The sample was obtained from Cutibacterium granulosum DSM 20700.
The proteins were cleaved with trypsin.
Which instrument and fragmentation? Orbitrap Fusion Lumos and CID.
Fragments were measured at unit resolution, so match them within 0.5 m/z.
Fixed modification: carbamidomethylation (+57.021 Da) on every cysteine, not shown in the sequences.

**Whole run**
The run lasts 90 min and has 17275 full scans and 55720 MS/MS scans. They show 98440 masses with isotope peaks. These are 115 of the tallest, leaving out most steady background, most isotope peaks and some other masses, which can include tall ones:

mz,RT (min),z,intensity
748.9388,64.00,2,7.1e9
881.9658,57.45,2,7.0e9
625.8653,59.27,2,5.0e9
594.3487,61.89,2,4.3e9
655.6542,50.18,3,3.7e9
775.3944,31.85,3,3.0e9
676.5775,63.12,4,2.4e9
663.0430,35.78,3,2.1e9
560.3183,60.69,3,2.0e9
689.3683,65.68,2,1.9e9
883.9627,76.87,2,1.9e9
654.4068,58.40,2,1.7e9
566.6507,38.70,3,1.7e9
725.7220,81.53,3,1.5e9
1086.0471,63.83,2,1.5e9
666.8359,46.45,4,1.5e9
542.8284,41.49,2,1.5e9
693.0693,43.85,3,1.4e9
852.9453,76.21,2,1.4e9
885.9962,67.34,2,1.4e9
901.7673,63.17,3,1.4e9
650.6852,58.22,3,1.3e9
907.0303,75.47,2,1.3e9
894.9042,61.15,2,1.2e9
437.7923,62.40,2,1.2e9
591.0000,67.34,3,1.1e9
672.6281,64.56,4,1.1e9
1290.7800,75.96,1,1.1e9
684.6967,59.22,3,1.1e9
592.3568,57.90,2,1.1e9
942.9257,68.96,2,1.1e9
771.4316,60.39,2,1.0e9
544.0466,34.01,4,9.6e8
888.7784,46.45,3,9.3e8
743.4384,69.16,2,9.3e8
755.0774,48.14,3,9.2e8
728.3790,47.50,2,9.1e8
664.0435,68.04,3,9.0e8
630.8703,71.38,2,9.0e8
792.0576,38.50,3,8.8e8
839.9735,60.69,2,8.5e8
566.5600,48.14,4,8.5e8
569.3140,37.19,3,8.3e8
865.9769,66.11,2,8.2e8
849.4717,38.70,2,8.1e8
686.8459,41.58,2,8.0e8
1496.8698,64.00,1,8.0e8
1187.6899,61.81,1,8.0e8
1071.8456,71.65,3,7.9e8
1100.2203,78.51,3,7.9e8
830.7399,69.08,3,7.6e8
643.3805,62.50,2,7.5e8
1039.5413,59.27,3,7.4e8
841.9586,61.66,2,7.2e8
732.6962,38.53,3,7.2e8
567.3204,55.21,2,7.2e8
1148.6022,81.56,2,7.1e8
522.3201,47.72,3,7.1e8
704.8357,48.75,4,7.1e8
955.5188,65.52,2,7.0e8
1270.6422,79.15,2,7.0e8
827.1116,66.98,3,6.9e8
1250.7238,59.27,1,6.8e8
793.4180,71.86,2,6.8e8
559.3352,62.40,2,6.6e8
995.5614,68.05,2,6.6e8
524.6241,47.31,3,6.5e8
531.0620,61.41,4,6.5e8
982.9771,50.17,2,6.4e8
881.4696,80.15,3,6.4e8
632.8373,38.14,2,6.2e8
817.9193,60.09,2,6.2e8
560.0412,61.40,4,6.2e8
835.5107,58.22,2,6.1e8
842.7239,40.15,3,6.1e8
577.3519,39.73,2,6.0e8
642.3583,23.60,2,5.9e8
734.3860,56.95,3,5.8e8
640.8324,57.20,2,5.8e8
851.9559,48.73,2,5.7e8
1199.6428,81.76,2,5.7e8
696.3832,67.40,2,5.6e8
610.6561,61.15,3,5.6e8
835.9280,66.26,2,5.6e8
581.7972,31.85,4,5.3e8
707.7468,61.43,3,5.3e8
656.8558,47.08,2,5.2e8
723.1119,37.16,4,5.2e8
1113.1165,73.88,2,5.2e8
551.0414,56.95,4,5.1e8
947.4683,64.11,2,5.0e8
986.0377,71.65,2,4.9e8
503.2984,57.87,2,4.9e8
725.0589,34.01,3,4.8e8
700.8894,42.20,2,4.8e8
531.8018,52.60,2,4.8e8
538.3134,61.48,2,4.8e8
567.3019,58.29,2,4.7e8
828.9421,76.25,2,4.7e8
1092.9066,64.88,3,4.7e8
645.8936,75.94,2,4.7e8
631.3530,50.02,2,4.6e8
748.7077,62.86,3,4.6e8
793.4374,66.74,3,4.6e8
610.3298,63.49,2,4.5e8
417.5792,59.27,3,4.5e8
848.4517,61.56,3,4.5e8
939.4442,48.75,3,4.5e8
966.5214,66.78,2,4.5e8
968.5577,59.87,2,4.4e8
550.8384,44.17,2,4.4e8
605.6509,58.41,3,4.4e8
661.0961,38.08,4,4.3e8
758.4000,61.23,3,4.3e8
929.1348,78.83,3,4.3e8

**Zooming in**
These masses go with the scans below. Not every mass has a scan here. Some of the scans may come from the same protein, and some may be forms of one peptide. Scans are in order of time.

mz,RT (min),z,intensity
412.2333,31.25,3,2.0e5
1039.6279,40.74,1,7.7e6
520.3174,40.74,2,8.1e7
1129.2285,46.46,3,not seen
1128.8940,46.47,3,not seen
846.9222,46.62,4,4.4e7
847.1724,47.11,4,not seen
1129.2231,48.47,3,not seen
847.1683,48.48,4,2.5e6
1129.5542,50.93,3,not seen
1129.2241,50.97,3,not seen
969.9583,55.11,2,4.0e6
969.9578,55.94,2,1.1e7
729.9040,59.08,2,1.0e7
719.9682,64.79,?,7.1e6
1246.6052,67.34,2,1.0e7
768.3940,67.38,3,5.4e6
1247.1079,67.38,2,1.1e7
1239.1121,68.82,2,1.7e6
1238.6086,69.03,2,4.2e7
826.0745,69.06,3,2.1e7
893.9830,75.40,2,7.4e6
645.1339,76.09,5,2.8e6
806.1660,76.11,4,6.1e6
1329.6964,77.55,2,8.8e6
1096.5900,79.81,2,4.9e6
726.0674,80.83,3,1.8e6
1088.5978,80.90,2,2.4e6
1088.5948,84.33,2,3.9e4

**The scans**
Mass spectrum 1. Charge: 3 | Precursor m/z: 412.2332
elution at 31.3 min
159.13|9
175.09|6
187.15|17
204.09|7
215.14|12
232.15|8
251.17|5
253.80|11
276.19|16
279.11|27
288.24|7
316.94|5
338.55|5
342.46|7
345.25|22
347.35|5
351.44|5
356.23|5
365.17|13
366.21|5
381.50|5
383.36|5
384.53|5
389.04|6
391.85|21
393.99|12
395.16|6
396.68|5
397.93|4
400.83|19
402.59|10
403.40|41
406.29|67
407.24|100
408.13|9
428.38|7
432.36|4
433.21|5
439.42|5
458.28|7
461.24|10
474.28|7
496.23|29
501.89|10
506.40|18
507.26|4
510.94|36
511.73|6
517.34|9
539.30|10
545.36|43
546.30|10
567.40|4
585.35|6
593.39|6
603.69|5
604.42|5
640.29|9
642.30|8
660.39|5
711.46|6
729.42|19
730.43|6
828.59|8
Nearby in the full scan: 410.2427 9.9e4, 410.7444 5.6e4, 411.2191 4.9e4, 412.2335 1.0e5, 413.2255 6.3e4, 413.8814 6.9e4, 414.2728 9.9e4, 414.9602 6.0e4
Candidate peptides:
1. TLKELGSVMTR (firm)
From: Phosphoglucosamine mutase (glmM, U1F6J0)
Ion assignments:
175.09	y1
276.19	y2
407.24	y3
204.09	y3^2
506.40	y4
253.80	y4^2
593.39	y5
510.94	y9^2
215.14	b2
585.35	b5
642.30	b6
729.42	b7
365.17	b7^2
828.59	b8
501.89	y9-H2O^2
711.46	b7-H2O
187.15	a2
406.29	parent-H2O^3
408.13	y3 iso1
507.26	y4 iso1
730.43	b7 iso1

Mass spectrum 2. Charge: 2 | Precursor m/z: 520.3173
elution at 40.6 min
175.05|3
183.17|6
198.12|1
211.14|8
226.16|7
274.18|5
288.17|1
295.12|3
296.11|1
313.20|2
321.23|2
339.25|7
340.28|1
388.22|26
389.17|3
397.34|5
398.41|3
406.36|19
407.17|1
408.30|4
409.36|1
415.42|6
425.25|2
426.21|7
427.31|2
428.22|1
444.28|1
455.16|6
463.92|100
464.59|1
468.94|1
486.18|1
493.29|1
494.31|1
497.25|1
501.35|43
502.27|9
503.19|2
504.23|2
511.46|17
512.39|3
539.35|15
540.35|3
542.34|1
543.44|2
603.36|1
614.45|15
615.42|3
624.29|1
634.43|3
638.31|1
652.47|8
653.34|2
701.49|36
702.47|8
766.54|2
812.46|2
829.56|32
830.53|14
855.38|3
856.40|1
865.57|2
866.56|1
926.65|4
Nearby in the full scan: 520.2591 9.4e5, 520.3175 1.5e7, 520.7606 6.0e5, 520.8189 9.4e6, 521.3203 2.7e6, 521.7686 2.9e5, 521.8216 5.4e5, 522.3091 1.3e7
Candidate peptides:
1. LPQSLINVR (firm)
From: Phosphoglucosamine mutase (glmM, U1F6J0)
Ion assignments:
175.05	y1
274.18	y2
388.22	y3
501.35	y4
614.45	y5
701.49	y6
829.56	y7
415.42	y7^2
926.65	y8
463.92	y8^2
211.14	b2
339.25	b3
426.21	b4
539.35	b5
652.47	b6
865.57	b8
406.36	y7-H2O^2
408.30	b4-H2O
634.43	b6-H2O
183.17	a2
511.46	parent-H2O^2
389.17	y3 iso1
409.36	b4-H2O iso1
427.31	b4 iso1
502.27	y4 iso1
540.35	b5 iso1
615.42	y5 iso1
653.34	b6 iso1
702.47	y6 iso1
830.53	y7 iso1
866.56	b8 iso1

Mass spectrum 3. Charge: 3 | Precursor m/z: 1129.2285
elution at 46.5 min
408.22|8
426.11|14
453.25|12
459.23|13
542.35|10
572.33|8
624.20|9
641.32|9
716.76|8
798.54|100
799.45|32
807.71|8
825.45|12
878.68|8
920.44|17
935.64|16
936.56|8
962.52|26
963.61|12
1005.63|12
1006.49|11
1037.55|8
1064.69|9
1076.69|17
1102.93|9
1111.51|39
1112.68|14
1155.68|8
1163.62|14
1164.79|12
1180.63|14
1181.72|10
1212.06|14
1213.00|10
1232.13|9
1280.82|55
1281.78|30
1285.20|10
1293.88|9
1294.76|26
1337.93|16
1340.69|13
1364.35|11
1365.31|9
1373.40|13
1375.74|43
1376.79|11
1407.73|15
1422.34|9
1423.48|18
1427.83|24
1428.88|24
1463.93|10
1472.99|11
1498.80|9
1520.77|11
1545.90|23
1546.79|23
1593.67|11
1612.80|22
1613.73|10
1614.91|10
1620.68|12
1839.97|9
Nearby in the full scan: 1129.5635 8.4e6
Candidate peptides:
1. AQGADVVAIHNSPDGININASCGSTHPEILQAK with an M+1 precursor (fair)
2. AQGADVVAIHN[Deamidated]SPDGININASCGSTHPEILQAK (speculative)
From: Phosphoglucosamine mutase (glmM, U1F6J0), if the peptide is right
Ion assignments under the best match:
459.23	y4
572.33	y5
798.54	y7
935.64	y8
1180.63	y11
1340.69	y12
1427.83	y13
1498.80	y14
1612.80	y15
1839.97	y17
920.44	y17^2
1005.63	y19^2
1111.51	y21^2
1212.06	y23^2
1280.82	y24^2
1422.34	y27^2
1593.67	y31^2
542.35	b6
641.32	b7
825.45	b9
962.52	b10
1076.69	b11
1163.62	b12
1375.74	b14
1545.90	b16
1463.93	b29^2
1285.20	b26-H2O^2
799.45	y7 iso1
936.56	y8 iso1
963.61	b10 iso1
1164.79	b12 iso1
1181.72	y11 iso1
1376.79	b14 iso1
1428.88	y13 iso1
1546.79	b16 iso1
1613.73	y15 iso1

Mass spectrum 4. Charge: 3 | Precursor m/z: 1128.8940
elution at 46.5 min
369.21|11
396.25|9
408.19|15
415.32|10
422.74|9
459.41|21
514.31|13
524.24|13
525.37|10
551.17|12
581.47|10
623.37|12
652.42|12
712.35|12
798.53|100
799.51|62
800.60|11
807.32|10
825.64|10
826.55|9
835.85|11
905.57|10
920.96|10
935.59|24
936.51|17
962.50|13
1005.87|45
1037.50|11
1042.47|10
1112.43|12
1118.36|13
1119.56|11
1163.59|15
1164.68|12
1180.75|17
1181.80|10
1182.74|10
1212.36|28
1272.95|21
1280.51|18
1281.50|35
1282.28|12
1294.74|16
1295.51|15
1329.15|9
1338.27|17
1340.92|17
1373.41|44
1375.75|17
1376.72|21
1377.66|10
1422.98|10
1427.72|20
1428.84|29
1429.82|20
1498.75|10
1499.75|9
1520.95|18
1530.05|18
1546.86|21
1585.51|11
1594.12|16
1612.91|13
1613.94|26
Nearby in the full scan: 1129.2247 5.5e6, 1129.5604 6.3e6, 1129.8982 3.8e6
Candidate peptides:
1. AQGADVVAIHNSPDGININASCGSTHPEILQAK (good)
From: Phosphoglucosamine mutase (glmM, U1F6J0)
Ion assignments:
459.41	y4
798.53	y7
935.59	y8
1180.75	y11
1427.72	y13
1498.75	y14
1612.91	y15
1005.87	y19^2
1212.36	y23^2
712.35	b8
825.64	b9
962.50	b10
1163.59	b12
1375.75	b14
524.24	b6-H2O
623.37	b7-H2O
415.32	a5
514.31	a6
799.51	y7 iso1
936.51	y8 iso1
1164.68	b12 iso1
1181.80	y11 iso1
1499.75	y14 iso1

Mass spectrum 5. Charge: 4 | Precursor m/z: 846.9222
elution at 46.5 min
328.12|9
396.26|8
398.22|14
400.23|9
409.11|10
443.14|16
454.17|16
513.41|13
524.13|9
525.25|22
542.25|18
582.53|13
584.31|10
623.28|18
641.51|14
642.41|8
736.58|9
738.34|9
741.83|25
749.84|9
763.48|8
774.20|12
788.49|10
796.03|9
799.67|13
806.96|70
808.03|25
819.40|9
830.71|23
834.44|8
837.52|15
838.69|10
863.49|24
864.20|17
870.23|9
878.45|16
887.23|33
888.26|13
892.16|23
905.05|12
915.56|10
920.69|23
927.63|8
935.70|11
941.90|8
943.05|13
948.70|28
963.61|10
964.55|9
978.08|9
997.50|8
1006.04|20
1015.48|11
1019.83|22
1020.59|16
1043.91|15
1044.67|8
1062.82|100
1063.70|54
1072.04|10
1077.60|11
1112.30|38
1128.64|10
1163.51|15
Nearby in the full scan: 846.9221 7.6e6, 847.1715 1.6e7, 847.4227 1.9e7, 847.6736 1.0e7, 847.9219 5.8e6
Candidate peptides:
1. AQGADVVAIHNSPDGININASCGSTHPEILQAK (good)
From: Phosphoglucosamine mutase (glmM, U1F6J0)
Ion assignments:
806.96	y15^2
863.49	y16^2
920.69	y17^2
328.12	b4
443.14	b5
542.25	b6
1163.51	b12
582.53	b12^2
830.71	b17^2
887.23	b18^2
524.13	b6-H2O
623.28	b7-H2O
1062.82	y31^3 or y20^2

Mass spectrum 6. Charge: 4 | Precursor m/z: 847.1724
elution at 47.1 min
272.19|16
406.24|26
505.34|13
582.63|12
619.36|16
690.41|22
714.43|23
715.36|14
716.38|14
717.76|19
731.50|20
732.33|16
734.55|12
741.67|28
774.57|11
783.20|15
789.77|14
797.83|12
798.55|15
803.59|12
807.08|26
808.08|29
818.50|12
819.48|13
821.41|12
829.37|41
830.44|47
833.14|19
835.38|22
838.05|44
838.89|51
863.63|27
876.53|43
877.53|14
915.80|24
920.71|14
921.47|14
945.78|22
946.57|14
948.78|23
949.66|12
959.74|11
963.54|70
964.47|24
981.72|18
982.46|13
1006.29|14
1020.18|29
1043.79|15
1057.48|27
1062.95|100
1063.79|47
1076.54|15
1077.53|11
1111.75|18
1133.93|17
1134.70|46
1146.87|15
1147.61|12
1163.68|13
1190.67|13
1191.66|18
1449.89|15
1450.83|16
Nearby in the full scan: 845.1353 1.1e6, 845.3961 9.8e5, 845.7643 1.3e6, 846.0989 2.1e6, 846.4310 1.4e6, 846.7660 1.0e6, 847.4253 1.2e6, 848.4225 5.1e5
Candidate peptides:
1. AQGADVVAIHNSPDGININASCGSTHPEILQAK with an M+1 precursor (fair)
2. AQ[Deamidated]GADVVAIHNSPDGININASCGSTHPEILQAK (speculative)
Deamidation and a 13C precursor both add about 1 Da.
From: Phosphoglucosamine mutase (glmM, U1F6J0), if the peptide is right
Ion assignments under the best match:
798.55	y7
714.43	y13^2
807.08	y15^2
863.63	y16^2
920.71	y17^2
1062.95	y20^2
1111.75	y21^2
741.67	y21^3
915.80	y26^3
948.78	y27^3
981.72	y28^3
1020.18	y29^3
1043.79	y30^3
1076.54	b11
582.63	b12^2
830.44	b17^2
821.41	b17-H2O^2
1163.68	b12 or y11-NH3
1077.53	b11 iso1

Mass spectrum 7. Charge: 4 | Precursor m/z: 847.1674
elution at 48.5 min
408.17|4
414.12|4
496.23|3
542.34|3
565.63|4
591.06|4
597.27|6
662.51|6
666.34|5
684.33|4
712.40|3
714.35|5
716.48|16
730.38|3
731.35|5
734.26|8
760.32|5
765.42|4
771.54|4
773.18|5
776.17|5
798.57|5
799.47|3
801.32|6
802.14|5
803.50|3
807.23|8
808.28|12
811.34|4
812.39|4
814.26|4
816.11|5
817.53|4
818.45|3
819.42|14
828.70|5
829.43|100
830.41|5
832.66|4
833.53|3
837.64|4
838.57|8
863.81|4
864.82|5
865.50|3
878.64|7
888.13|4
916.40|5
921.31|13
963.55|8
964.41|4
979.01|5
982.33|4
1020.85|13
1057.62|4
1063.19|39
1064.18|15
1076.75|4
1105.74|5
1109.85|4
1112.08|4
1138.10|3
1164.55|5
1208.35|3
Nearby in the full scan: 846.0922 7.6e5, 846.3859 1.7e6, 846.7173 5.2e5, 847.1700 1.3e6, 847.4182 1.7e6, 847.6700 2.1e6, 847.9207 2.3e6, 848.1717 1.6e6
Candidate peptides:
1. AQGADVVAIHNSPDGININ[Deamidated]ASCGSTHPEILQAK (tentative)
2. AQGADVVAIHNSPDGININASCGSTHPEILQ[Deamidated]AK (speculative)
3. AQGADVVAIHNSPDGIN[Deamidated]INASCGSTHPEILQAK (speculative)
Too few site-determining ions to place the modification firmly.
From: Phosphoglucosamine mutase (glmM, U1F6J0), if the peptide is right
Ion assignments under the best match:
798.57	y7
921.31	y17^2
1112.08	y21^2
542.34	b6
712.40	b8
808.28	b9-NH3
1063.19	y31^3 or y20^2
799.47	y7 iso1

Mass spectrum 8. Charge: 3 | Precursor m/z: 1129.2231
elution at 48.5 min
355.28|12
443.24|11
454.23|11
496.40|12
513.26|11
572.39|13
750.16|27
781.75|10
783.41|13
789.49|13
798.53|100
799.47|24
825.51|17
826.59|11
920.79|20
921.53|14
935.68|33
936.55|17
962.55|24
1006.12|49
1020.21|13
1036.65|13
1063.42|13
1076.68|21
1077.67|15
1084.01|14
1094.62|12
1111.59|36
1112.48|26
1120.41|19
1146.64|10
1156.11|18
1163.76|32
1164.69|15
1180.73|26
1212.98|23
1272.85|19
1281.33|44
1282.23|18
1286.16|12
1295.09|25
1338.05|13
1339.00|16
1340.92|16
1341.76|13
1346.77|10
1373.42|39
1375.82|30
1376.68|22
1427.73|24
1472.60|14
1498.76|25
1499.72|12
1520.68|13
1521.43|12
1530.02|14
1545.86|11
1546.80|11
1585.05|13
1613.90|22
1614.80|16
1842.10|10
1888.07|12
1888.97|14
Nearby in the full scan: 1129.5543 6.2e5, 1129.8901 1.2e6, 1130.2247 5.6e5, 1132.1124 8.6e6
Relative to scan 4, this peptide measures about 0.99 Da heavier. Recurring here: scan 4's b12, b14, y7, y8, y11, y13, y14 and y19^2.
Candidate peptides:
1. AQGADVVAIHNSPDGININ[Deamidated]ASCGSTHPEILQAK (fair)
2. AQGADVVAIHN[Deamidated]SPDGININASCGSTHPEILQAK (speculative)
3. AQGADVVAIHNSPDGIN[Deamidated]INASCGSTHPEILQAK (speculative)
Too few site-determining ions to place the modification firmly.
From: Phosphoglucosamine mutase (glmM, U1F6J0)
Ion assignments under the best match:
572.39	y5
798.53	y7
935.68	y8
1036.65	y9
1180.73	y11
1340.92	y12
1427.73	y13
1498.76	y14
750.16	y14^2
1613.90	y15
1006.12	y19^2
1111.59	y21^2
1212.98	y23^2
1281.33	y24^2
1338.05	y25^2
1373.42	y26^2
1472.60	y28^2
1530.02	y29^2
443.24	b5
825.51	b9
962.55	b10
1076.68	b11
1163.76	b12
1375.82	b14
1545.86	b16
1888.07	b19
1295.09	b26^2
1094.62	b22-H2O^2
1146.64	b12-NH3 or y22-H2O^2
1585.05	b31^2 or y31-H2O^2
799.47	y7 iso1
826.59	b9 iso1
936.55	y8 iso1
1077.67	b11 iso1
1164.69	b12 iso1
1341.76	y12 iso1
1376.68	b14 iso1
1499.72	y14 iso1
1546.80	b16 iso1
1614.80	y15 iso1
1888.97	b19 iso1

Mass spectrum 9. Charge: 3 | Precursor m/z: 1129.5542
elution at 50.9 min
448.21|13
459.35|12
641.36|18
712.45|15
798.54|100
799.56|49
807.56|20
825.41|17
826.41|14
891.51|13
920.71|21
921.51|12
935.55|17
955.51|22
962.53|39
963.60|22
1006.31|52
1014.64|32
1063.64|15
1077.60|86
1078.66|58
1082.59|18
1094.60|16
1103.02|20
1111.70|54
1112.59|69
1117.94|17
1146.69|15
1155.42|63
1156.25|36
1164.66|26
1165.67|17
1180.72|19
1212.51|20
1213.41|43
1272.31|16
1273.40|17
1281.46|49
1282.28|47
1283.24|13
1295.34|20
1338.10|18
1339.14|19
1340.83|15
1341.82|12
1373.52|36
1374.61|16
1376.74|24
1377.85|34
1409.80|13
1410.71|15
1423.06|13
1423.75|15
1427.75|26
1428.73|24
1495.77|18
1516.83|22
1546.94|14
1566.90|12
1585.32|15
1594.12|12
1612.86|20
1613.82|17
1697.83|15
Compared with scan 4, this peptide measures about 1.98 Da heavier. Shared peaks include that scan's b9, b10, y4, y7, y8, y11, y13 and y19^2.
Candidate peptides:
1. AQGADVVAIHN[Deamidated]SPDGININ[Deamidated]ASCGSTHPEILQAK (tentative)
2. AQGADVVAIHN[Deamidated]SPDGIN[Deamidated]INASCGSTHPEILQAK (speculative)
Too few site-determining ions to place the modification firmly.
From: Phosphoglucosamine mutase (glmM, U1F6J0)
Ion assignments under the best match:
459.35	y4
798.54	y7
935.55	y8
1180.72	y11
1340.83	y12
1427.75	y13
1613.82	y15
1006.31	y19^2
1063.64	y20^2
1155.42	y22^2
1213.41	y23^2
1281.46	y24^2
1338.10	y25^2
1373.52	y26^2
641.36	b7
712.45	b8
825.41	b9
962.53	b10
1077.60	b11
1164.66	b12
1376.74	b14
1546.94	b16
1295.34	b26^2
1409.80	y13-H2O
1410.71	y13-NH3
807.56	y15^2 or b9-H2O
1146.69	b12-H2O or y22-H2O^2
1585.32	b31^2 or y31-H2O^2
799.56	y7 iso1
963.60	b10 iso1
1078.66	b11 iso1
1165.67	b12 iso1
1341.82	y12 iso1
1428.73	y13 iso1

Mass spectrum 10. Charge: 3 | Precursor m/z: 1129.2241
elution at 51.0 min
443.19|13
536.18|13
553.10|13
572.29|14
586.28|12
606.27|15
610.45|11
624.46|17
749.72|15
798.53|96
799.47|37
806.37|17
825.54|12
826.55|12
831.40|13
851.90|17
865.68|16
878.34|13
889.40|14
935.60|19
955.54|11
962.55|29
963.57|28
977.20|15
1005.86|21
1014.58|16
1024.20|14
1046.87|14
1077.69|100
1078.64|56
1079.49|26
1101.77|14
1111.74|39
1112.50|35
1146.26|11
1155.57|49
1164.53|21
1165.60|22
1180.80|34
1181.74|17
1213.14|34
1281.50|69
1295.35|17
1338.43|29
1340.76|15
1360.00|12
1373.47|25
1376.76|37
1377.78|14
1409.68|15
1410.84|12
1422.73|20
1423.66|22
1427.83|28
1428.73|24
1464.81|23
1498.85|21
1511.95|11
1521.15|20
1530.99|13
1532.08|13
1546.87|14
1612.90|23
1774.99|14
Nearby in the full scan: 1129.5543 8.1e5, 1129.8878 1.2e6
Compared with scan 4, the neutral mass is about 0.99 Da heavier. The peaks in common include scan 4's b10, y7, y8, y11, y13, y14, y15 and y19^2.
Candidate peptides:
1. AQGADVVAIHN[Deamidated]SPDGININASCGSTHPEILQAK (fair)
2. AQGADVVAIHNSPDGIN[Deamidated]INASCGSTHPEILQAK (speculative)
Too few site-determining ions to place the modification firmly.
From: Phosphoglucosamine mutase (glmM, U1F6J0)
Ion assignments under the best match:
798.53	y7
935.60	y8
1180.80	y11
1340.76	y12
1427.83	y13
1498.85	y14
1612.90	y15
977.20	y18^2
1005.86	y19^2
1111.74	y21^2
1281.50	y24^2
1373.47	y26^2
1422.73	y27^2
443.19	b5
825.54	b9
962.55	b10
1077.69	b11
1164.53	b12
1376.76	b14
1546.87	b16
1146.26	y22-H2O^2
624.46	b7-NH3
1511.95	b30-H2O^2
799.47	y7 iso1
1078.64	b11 iso1
1181.74	y11 iso1
1377.78	b14 iso1
1428.73	y13 iso1

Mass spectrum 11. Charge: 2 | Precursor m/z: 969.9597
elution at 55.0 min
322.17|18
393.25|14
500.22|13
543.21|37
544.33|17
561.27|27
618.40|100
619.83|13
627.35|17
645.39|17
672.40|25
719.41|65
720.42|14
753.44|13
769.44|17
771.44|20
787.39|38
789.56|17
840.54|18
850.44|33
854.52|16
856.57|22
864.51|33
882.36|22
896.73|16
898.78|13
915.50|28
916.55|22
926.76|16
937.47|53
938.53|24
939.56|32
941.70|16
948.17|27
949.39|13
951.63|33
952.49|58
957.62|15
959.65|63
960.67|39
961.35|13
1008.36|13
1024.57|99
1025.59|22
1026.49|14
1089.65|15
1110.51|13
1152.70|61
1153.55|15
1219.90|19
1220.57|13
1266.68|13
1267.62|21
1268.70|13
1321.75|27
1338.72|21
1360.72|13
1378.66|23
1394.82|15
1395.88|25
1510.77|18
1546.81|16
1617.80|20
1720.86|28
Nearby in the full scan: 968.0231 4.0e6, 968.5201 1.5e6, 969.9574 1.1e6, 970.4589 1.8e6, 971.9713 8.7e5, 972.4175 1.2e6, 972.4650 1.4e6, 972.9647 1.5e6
Candidate peptides:
1. IVLDCAN[Deamidated]GASSMTGPAAFR (firm)
From: Phosphoglucosamine mutase (glmM, U1F6J0)
Ion assignments:
322.17	y2
393.25	y3
561.27	y5
618.40	y6
719.41	y7
850.44	y8
937.47	y9
1024.57	y10
1152.70	y12
1267.62	y13
1338.72	y14
672.40	b6
787.39	b7
915.50	b9
1089.65	b11
1220.57	b12
1378.66	b14
1546.81	b16
1617.80	b17
769.44	b7-H2O
1360.72	b14-H2O
720.42	y7 iso1
938.53	y9 iso1
1025.59	y10 iso1
1153.55	y12 iso1
1268.70	y13 iso1

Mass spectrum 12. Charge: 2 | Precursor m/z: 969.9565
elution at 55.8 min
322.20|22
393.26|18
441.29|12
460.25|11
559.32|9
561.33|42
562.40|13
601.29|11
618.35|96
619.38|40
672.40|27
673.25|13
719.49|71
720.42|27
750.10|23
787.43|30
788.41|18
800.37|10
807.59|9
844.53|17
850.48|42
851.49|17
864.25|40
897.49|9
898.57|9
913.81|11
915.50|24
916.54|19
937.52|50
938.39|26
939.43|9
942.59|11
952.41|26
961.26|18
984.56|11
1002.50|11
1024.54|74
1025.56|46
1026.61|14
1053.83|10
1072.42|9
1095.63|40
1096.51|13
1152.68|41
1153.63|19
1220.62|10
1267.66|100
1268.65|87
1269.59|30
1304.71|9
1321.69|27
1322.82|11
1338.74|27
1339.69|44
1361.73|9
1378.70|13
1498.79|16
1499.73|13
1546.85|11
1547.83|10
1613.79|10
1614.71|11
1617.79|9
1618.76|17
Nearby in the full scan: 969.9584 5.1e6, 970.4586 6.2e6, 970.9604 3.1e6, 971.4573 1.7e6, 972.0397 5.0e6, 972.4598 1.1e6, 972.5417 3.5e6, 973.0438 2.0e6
The same precursor as scan 11. Shared peaks include scan 11's y6, y7, y8, y9, y10, y12, y13 and y14.
Candidate peptides:
1. IVLDCAN[Deamidated]GASSMTGPAAFR (firm)
From: Phosphoglucosamine mutase (glmM, U1F6J0)
Ion assignments:
322.20	y2
393.26	y3
561.33	y5
618.35	y6
719.49	y7
850.48	y8
937.52	y9
1024.54	y10
1095.63	y11
1152.68	y12
1267.66	y13
1338.74	y14
1498.79	y15
750.10	y15^2
1613.79	y16
807.59	y16^2
864.25	y17^2
441.29	b4
601.29	b5
672.40	b6
787.43	b7
844.53	b8
915.50	b9
1002.50	b10
1220.62	b12
1378.70	b14
1546.85	b16
1617.79	b17
897.49	b9-H2O
984.56	b10-H2O
1304.71	b13-NH3
1361.73	b14-NH3
1321.69	b13 or y14-NH3
961.26	parent-H2O^2
562.40	y5 iso1
619.38	y6 iso1
673.25	b6 iso1
720.42	y7 iso1
788.41	b7 iso1
851.49	y8 iso1
938.39	y9 iso1
1025.56	y10 iso1
1096.51	y11 iso1
1153.63	y12 iso1
1268.65	y13 iso1
1499.73	y15 iso1
1547.83	b16 iso1
1614.71	y16 iso1

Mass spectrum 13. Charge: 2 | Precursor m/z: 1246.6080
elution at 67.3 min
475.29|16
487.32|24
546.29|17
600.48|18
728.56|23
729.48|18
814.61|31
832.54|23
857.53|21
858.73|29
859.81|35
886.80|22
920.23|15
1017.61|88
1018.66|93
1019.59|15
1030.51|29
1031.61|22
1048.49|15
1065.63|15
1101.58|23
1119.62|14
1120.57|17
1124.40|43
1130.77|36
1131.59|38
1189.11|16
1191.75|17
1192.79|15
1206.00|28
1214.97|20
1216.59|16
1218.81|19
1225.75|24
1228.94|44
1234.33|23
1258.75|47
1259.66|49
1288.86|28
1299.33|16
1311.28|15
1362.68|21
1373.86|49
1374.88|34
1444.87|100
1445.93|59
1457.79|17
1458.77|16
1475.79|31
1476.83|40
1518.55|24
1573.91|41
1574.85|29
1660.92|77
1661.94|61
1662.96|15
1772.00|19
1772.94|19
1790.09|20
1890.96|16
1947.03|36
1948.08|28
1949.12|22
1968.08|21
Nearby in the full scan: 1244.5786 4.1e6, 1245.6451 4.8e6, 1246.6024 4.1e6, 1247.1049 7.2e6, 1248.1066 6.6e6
Candidate peptides:
1. VM[Oxidation]VEAGTQSEADQICEQLAGIVK (firm)
From: Phosphoglucosamine mutase (glmM, U1F6J0)
Ion assignments:
487.32	y5
600.48	y6
728.56	y7
857.53	y8
1017.61	y9
1130.77	y10
1258.75	y11
1373.86	y12
1444.87	y13
1573.91	y14
1660.92	y15
1947.03	y18
475.29	b4
546.29	b5
832.54	b8
1048.49	b10
1119.62	b11
1362.68	b13
1475.79	b14
1772.00	y16-NH3
1030.51	b10-H2O
1101.58	b11-H2O
1216.59	b12-H2O
1457.79	b14-H2O
1374.88	y12 iso1
1445.93	y13 iso1
1574.85	y14 iso1
1661.94	y15 iso1
1772.94	y16-NH3 iso1
1948.08	y18 iso1

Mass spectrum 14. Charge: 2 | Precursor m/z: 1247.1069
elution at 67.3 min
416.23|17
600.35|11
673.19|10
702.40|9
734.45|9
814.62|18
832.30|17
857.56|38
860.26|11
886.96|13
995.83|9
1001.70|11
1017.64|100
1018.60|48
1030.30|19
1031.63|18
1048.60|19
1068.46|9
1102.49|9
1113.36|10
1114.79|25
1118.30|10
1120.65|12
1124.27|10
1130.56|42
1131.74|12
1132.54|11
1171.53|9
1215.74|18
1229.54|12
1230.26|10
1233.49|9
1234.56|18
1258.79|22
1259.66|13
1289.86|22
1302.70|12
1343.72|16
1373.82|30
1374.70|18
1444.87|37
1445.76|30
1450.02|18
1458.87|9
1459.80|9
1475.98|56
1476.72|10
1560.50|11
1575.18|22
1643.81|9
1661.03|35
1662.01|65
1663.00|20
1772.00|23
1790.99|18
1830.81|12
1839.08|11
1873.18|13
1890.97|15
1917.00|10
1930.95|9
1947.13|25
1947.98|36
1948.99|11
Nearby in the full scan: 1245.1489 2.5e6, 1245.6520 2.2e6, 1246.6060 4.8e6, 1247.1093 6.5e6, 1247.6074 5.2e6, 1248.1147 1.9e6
Against scan 13, this peptide measures about 1.00 Da heavier. The peaks in common include scan 13's b8, b10, y6, y8, y9 and y10.
Candidate peptides:
1. VM[Oxidation]VEAGTQSEADQ[Deamidated]ICEQLAGIVK (fair)
2. VM[Oxidation]VEAGTQSEADQICEQLAGIVK with an M+1 precursor (speculative)
Deamidation and a 13C precursor both add about 1 Da.
From: Phosphoglucosamine mutase (glmM, U1F6J0)
Ion assignments under the best match:
416.23	y4
600.35	y6
857.56	y8
1017.64	y9
1130.56	y10
1259.66	y11
1374.70	y12
1445.76	y13
1662.01	y15
1890.97	y17
1947.98	y18
1124.27	y21^2
832.30	b8
1048.60	b10
1234.56	b12
1476.72	b14
1643.81	y15-H2O
1772.00	y16-H2O
1930.95	y18-NH3
1031.63	b10-NH3
1102.49	b11-NH3
1018.60	y9 iso1
1131.74	y10 iso1
1663.00	y15 iso1
1948.99	y18 iso1

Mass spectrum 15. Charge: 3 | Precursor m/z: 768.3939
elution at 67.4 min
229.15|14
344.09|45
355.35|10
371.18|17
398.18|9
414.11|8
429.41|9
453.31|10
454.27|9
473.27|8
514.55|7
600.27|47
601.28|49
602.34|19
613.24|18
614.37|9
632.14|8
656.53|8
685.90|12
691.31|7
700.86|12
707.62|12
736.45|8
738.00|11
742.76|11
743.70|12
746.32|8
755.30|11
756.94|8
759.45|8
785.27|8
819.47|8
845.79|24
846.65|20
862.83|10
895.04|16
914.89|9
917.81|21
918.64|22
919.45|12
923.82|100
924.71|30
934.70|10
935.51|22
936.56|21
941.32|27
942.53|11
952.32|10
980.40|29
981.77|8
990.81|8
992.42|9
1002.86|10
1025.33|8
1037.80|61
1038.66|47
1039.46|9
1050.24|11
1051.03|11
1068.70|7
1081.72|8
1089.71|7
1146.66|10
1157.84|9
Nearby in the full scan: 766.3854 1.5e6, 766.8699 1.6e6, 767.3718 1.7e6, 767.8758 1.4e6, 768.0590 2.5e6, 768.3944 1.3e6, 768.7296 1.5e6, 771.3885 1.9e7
Candidate peptides: unidentified

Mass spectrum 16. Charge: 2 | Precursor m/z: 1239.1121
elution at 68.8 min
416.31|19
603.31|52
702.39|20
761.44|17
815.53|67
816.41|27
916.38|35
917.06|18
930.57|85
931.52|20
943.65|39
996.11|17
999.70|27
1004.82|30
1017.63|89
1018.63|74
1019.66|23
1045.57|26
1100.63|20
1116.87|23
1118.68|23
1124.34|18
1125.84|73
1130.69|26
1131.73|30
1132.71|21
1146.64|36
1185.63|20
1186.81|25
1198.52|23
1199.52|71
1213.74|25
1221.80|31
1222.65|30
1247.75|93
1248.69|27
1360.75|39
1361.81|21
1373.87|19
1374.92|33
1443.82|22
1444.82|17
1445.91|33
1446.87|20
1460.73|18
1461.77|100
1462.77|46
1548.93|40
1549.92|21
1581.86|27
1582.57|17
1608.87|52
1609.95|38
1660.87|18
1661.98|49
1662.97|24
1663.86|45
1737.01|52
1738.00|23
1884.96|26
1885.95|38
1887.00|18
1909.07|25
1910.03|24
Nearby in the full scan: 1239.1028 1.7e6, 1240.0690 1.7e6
Candidate peptides:
1. VMVEAGTQSEADQICEQLAGIVK with an M+1 precursor (tentative)
2. VMVEAGTQSEADQ[Deamidated]ICEQLAGIVK (speculative)
3. VMVEAGTQ[Deamidated]SEADQICEQLAGIVK (speculative)
Deamidation and a 13C precursor both add about 1 Da.
From: Phosphoglucosamine mutase (glmM, U1F6J0)
Ion assignments under the best match:
416.31	y4
1017.63	y9
1130.69	y10
1373.87	y12
1660.87	y15

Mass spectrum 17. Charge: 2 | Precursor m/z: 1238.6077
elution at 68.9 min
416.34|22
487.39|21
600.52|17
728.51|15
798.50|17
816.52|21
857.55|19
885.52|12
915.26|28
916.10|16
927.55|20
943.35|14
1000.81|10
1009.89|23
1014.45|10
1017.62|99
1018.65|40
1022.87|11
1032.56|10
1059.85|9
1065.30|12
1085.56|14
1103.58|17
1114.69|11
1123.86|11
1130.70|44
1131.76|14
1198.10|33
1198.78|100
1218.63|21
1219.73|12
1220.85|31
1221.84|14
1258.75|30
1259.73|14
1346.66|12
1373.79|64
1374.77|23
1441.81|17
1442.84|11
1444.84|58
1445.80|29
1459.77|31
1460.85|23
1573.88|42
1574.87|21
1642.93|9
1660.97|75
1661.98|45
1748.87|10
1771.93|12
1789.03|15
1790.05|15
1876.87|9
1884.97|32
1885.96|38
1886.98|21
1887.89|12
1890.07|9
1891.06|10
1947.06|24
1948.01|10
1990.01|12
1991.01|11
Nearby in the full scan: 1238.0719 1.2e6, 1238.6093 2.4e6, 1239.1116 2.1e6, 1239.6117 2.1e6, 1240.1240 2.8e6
Compared with scan 13, this peptide measures about 16.00 Da lighter. The peaks in common include scan 13's y9, y10, y11, y12, y13, y14, y15 and y18. Moved by the same mass: that scan's b8 to 816.52, b10 to 1032.56, b11 to 1103.58, b13 to 1346.66, b14 to 1459.77.
Candidate peptides:
1. VMVEAGTQSEADQICEQLAGIVK (firm)
From: Phosphoglucosamine mutase (glmM, U1F6J0)
Ion assignments:
416.34	y4
487.39	y5
600.52	y6
728.51	y7
857.55	y8
1017.62	y9
1130.70	y10
1258.75	y11
1373.79	y12
1444.84	y13
1573.88	y14
1660.97	y15
1789.03	y16
1890.07	y17
1947.06	y18
1009.89	y19^2
1123.86	y21^2
816.52	b8
1032.56	b10
1103.58	b11
1218.63	b12
1346.66	b13
1459.77	b14
1748.87	b16
1876.87	b17
1990.01	b18
1642.93	y15-H2O
1771.93	y16-NH3
1114.69	y21-H2O^2
798.50	b8-H2O
885.52	b9-H2O
1014.45	b10-H2O
1085.56	b11-H2O
1441.81	b14-H2O
1018.65	y9 iso1
1131.76	y10 iso1
1219.73	b12 iso1
1259.73	y11 iso1
1374.77	y12 iso1
1442.84	b14-H2O iso1
1445.80	y13 iso1
1460.85	b14 iso1
1574.87	y14 iso1
1661.98	y15 iso1
1790.05	y16 iso1
1891.06	y17 iso1
1948.01	y18 iso1
1991.01	b18 iso1

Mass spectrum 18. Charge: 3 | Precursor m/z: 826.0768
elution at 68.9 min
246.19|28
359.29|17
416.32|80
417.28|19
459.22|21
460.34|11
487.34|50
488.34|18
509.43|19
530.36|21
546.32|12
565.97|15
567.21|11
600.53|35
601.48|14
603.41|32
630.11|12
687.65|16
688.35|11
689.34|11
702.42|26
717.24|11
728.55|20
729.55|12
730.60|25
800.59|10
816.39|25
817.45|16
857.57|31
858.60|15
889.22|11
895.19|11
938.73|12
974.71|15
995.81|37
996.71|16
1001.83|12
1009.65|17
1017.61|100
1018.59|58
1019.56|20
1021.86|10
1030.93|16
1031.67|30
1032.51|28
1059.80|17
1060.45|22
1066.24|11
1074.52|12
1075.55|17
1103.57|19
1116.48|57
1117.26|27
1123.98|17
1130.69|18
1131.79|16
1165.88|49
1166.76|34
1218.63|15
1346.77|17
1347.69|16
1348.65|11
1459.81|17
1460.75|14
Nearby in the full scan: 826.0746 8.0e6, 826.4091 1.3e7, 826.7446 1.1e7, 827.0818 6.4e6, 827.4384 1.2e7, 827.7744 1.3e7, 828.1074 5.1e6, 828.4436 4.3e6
Same neutral mass as scan 17, in a different charge state and at about the same time. Shared peaks include that scan's y5, y6, y7, y8, y9, y10, y19^2 and y21^2.
Candidate peptides:
1. VMVEAGTQSEADQICEQLAGIVK (firm)
From: Phosphoglucosamine mutase (glmM, U1F6J0)
Ion assignments:
246.19	y2
359.29	y3
416.32	y4
487.34	y5
600.53	y6
728.55	y7
857.57	y8
1017.61	y9
509.43	y9^2
1130.69	y10
565.97	y10^2
630.11	y11^2
687.65	y12^2
895.19	y16^2
1009.65	y19^2
1074.52	y20^2
1123.98	y21^2
459.22	b4
530.36	b5
688.35	b7
816.39	b8
1103.57	b11
1218.63	b12
1346.77	b13
1459.81	b14
730.60	b14^2
995.81	b18^2
1030.93	b19^2
1059.80	b20^2
1116.48	b21^2
1165.88	b22^2
417.28	y4 iso1
488.34	y5 iso1
601.48	y6 iso1
729.55	y7 iso1
817.45	b8 iso1
858.60	y8 iso1
1018.59	y9 iso1
1347.69	b13 iso1
1460.75	b14 iso1

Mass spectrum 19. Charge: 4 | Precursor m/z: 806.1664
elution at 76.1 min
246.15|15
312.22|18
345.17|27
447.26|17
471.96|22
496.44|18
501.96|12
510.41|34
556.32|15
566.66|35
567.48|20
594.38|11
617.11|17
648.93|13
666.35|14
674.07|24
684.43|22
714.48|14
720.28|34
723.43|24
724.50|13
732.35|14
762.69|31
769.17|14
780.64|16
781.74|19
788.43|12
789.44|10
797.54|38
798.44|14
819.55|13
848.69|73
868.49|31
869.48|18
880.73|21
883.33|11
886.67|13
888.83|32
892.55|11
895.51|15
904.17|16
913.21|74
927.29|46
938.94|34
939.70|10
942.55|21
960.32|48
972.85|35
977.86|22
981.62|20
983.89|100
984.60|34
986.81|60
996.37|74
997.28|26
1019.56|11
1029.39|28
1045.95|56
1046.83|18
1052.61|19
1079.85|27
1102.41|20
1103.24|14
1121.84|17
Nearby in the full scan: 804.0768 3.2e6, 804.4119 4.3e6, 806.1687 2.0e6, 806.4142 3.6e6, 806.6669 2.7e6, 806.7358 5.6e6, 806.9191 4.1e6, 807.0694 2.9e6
Candidate peptides:
1. CLAVDHEGHLVDGDQILAILALALQEDHR (firm)
From: Phosphoglucosamine mutase (glmM, U1F6J0)
Ion assignments:
312.22	y2
556.32	y4
684.43	y5
797.54	y6
868.49	y7
981.62	y8
1052.61	y9
788.43	y14^2
938.94	y17^2
996.37	y18^2
1045.95	y19^2
1102.41	y20^2
888.83	y24^3
960.32	y26^3
983.89	y27^3
345.17	b3
1019.56	b9
510.41	b9^2
674.07	b12^2
880.73	b16^2
972.85	b18^2
648.93	b18^3
1029.39	b19^2
666.35	y5-H2O
246.15	a2
798.44	y6 iso1
869.48	y7 iso1

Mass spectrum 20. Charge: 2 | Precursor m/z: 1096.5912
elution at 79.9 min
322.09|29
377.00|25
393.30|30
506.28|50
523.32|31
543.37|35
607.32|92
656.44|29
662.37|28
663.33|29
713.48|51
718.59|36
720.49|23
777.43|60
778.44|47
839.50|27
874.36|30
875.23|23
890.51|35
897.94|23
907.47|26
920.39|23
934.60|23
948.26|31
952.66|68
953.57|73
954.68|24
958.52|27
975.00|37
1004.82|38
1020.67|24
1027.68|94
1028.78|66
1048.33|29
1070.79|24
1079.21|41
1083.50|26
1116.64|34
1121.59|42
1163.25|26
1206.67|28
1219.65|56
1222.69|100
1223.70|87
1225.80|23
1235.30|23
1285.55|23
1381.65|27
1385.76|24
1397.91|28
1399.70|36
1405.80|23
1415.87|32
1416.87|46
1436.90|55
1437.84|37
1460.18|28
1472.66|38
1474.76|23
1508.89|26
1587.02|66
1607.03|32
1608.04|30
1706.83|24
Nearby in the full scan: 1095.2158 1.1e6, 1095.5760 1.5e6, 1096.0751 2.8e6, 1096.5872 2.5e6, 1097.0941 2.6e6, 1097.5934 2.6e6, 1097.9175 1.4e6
Candidate peptides:
1. LASNTVVATIMSNLGLTLAM[Oxidation]R (firm)
From: Phosphoglucosamine mutase (glmM, U1F6J0)
Ion assignments:
322.09	y2
393.30	y3
506.28	y4
607.32	y5
720.49	y6
777.43	y7
890.51	y8
1222.69	y11
1436.90	y13
1607.03	y15
1004.82	y19^2
1415.87	b14
1472.66	b15
839.50	b9-H2O
953.57	b10-NH3
1083.50	b11-H2O
954.68	b10-NH3 iso1
1223.70	y11 iso1
1437.84	y13 iso1
1608.04	y15 iso1

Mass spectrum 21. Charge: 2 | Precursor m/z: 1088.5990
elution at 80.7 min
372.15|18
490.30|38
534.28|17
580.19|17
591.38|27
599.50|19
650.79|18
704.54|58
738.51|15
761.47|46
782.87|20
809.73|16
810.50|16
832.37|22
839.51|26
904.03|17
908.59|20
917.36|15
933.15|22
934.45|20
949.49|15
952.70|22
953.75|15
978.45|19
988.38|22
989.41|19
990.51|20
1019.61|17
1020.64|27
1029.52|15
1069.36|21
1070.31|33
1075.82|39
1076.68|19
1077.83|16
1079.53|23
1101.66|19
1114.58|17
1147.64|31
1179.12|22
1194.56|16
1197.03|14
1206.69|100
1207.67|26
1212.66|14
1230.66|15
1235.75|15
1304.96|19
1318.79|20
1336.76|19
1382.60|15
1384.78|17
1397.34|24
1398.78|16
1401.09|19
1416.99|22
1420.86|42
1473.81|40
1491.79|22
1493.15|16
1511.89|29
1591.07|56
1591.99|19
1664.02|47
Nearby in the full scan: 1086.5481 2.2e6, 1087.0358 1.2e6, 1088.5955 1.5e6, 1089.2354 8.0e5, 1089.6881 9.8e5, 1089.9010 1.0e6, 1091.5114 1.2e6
Compared with scan 20, this peptide measures about 15.98 Da lighter. Moved by the same mass: that scan's y4 to 490.30, y5 to 591.38, y6 to 704.54, y7 to 761.47, y11 to 1206.69.
Candidate peptides:
1. LASNTVVATIMSNLGLTLAMR (firm)
From: Phosphoglucosamine mutase (glmM, U1F6J0)
Ion assignments:
490.30	y4
591.38	y5
704.54	y6
761.47	y7
1075.82	y10
1206.69	y11
1420.86	y13
1491.79	y14
1591.07	y15
1101.66	b11
738.51	b8-H2O
839.51	b9-H2O
952.70	b10-H2O
1398.78	b14-NH3
1079.53	parent-H2O^2
953.75	b10-H2O iso1
1076.68	y10 iso1
1207.67	y11 iso1
1591.99	y15 iso1

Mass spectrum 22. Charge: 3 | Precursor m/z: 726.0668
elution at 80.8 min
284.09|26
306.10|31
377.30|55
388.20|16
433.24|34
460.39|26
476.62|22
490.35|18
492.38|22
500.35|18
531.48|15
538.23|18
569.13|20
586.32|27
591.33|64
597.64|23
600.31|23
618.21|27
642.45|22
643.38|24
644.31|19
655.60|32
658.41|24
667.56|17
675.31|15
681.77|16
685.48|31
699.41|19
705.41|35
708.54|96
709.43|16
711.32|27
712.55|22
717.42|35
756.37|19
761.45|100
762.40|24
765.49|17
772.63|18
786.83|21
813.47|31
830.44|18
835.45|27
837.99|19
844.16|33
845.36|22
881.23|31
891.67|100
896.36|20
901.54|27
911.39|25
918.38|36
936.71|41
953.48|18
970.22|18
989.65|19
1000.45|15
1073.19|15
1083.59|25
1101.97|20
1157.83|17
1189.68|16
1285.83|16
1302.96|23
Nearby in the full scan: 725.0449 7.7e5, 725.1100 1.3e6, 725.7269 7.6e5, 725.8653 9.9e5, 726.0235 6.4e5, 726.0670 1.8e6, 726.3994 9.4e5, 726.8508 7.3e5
The same neutral mass as scan 21, at another charge and at about the same time. Shared peaks include scan 21's y4, y5 and y7.
Candidate peptides:
1. LASNTVVATIMSNLGLTLAMR (firm)
From: Phosphoglucosamine mutase (glmM, U1F6J0)
Ion assignments:
306.10	y2
377.30	y3
490.35	y4
591.33	y5
761.45	y7
538.23	y10^2
586.32	b6
685.48	b7
756.37	b8
708.54	b14^2
844.16	b17^2
1083.59	b11-H2O
699.41	b14-H2O^2
891.67	b18-H2O^2
762.40	y7 iso1

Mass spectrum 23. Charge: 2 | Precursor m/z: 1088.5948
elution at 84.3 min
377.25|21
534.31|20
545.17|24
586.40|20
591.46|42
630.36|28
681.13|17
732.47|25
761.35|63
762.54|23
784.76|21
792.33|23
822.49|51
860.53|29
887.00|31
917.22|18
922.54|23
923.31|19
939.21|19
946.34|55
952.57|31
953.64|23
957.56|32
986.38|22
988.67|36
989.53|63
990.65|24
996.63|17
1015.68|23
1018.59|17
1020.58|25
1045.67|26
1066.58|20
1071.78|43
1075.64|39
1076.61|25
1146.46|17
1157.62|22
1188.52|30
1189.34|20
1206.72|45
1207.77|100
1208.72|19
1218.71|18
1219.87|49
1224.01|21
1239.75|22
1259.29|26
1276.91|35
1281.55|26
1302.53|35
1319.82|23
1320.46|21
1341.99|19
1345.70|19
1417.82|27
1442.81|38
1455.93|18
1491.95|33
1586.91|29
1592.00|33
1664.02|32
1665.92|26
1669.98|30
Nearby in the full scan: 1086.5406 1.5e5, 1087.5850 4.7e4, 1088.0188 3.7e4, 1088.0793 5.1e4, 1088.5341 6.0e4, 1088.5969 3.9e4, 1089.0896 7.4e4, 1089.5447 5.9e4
The same neutral mass as scan 22, in a different charge state, but 3 min later. The peaks in common include that scan's b6, y3, y5 and y7.
Candidate peptides:
1. LASNTVVATIMSNLGLTLAMR (firm)
From: Phosphoglucosamine mutase (glmM, U1F6J0)
Ion assignments:
377.25	y3
591.46	y5
761.35	y7
988.67	y9
1075.64	y10
1206.72	y11
1319.82	y12
1491.95	y14
996.63	y19^2
586.40	b6
1302.53	b13
952.57	b10-H2O
1455.93	b15-NH3
1669.98	b17-NH3
762.54	y7 iso1
1076.61	y10 iso1

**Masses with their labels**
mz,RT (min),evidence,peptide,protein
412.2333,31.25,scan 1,TLKELGSVMTR,glmM
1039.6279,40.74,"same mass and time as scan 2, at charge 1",LPQSLINVR,glmM
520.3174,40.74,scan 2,LPQSLINVR,glmM
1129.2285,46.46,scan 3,AQGADVVAIHNSPDGININASCGSTHPEILQAK with an M+1 precursor (uncertain),"glmM, if the peptide is right"
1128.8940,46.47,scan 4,AQGADVVAIHNSPDGININASCGSTHPEILQAK,glmM
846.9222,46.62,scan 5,AQGADVVAIHNSPDGININASCGSTHPEILQAK,glmM
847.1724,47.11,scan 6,AQGADVVAIHNSPDGININASCGSTHPEILQAK with an M+1 precursor (uncertain),"glmM, if the peptide is right"
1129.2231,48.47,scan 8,AQGADVVAIHNSPDGININ[Deamidated]ASCGSTHPEILQAK (site uncertain),glmM
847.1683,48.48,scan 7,AQGADVVAIHNSPDGININ[Deamidated]ASCGSTHPEILQAK (uncertain),"glmM, if the peptide is right"
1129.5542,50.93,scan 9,AQGADVVAIHN[Deamidated]SPDGININ[Deamidated]ASCGSTHPEILQAK (site uncertain),glmM
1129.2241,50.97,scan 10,AQGADVVAIHN[Deamidated]SPDGININASCGSTHPEILQAK (site uncertain),glmM
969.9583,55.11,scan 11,IVLDCAN[Deamidated]GASSMTGPAAFR,glmM
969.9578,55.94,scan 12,IVLDCAN[Deamidated]GASSMTGPAAFR,glmM
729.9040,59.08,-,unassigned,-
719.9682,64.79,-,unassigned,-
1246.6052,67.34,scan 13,VM[Oxidation]VEAGTQSEADQICEQLAGIVK,glmM
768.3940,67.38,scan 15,unassigned,-
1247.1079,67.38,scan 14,VM[Oxidation]VEAGTQSEADQ[Deamidated]ICEQLAGIVK (uncertain),glmM
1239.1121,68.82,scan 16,VMVEAGTQSEADQICEQLAGIVK with an M+1 precursor (uncertain),glmM
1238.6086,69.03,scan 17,VMVEAGTQSEADQICEQLAGIVK,glmM
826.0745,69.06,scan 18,VMVEAGTQSEADQICEQLAGIVK,glmM
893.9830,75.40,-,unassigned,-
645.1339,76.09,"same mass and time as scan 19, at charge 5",CLAVDHEGHLVDGDQILAILALALQEDHR,glmM
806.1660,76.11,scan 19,CLAVDHEGHLVDGDQILAILALALQEDHR,glmM
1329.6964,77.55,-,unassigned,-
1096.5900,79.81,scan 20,LASNTVVATIMSNLGLTLAM[Oxidation]R,glmM
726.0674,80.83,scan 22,LASNTVVATIMSNLGLTLAMR,glmM
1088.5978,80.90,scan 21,LASNTVVATIMSNLGLTLAMR,glmM
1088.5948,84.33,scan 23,LASNTVVATIMSNLGLTLAMR,glmM

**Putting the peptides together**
- Scans 1, 2, 4, 5, 8, 9, 10, 11, 12, 13, 14, 16, 17, 18, 19, 20, 21, 22 and 23: 7 peptides of Phosphoglucosamine mutase (glmM, U1F6J0). These scans cover residues 179-230, 249-298, 361-380 and 423-445 of its 450 residues. Scans 3, 6 and 7 may belong here too.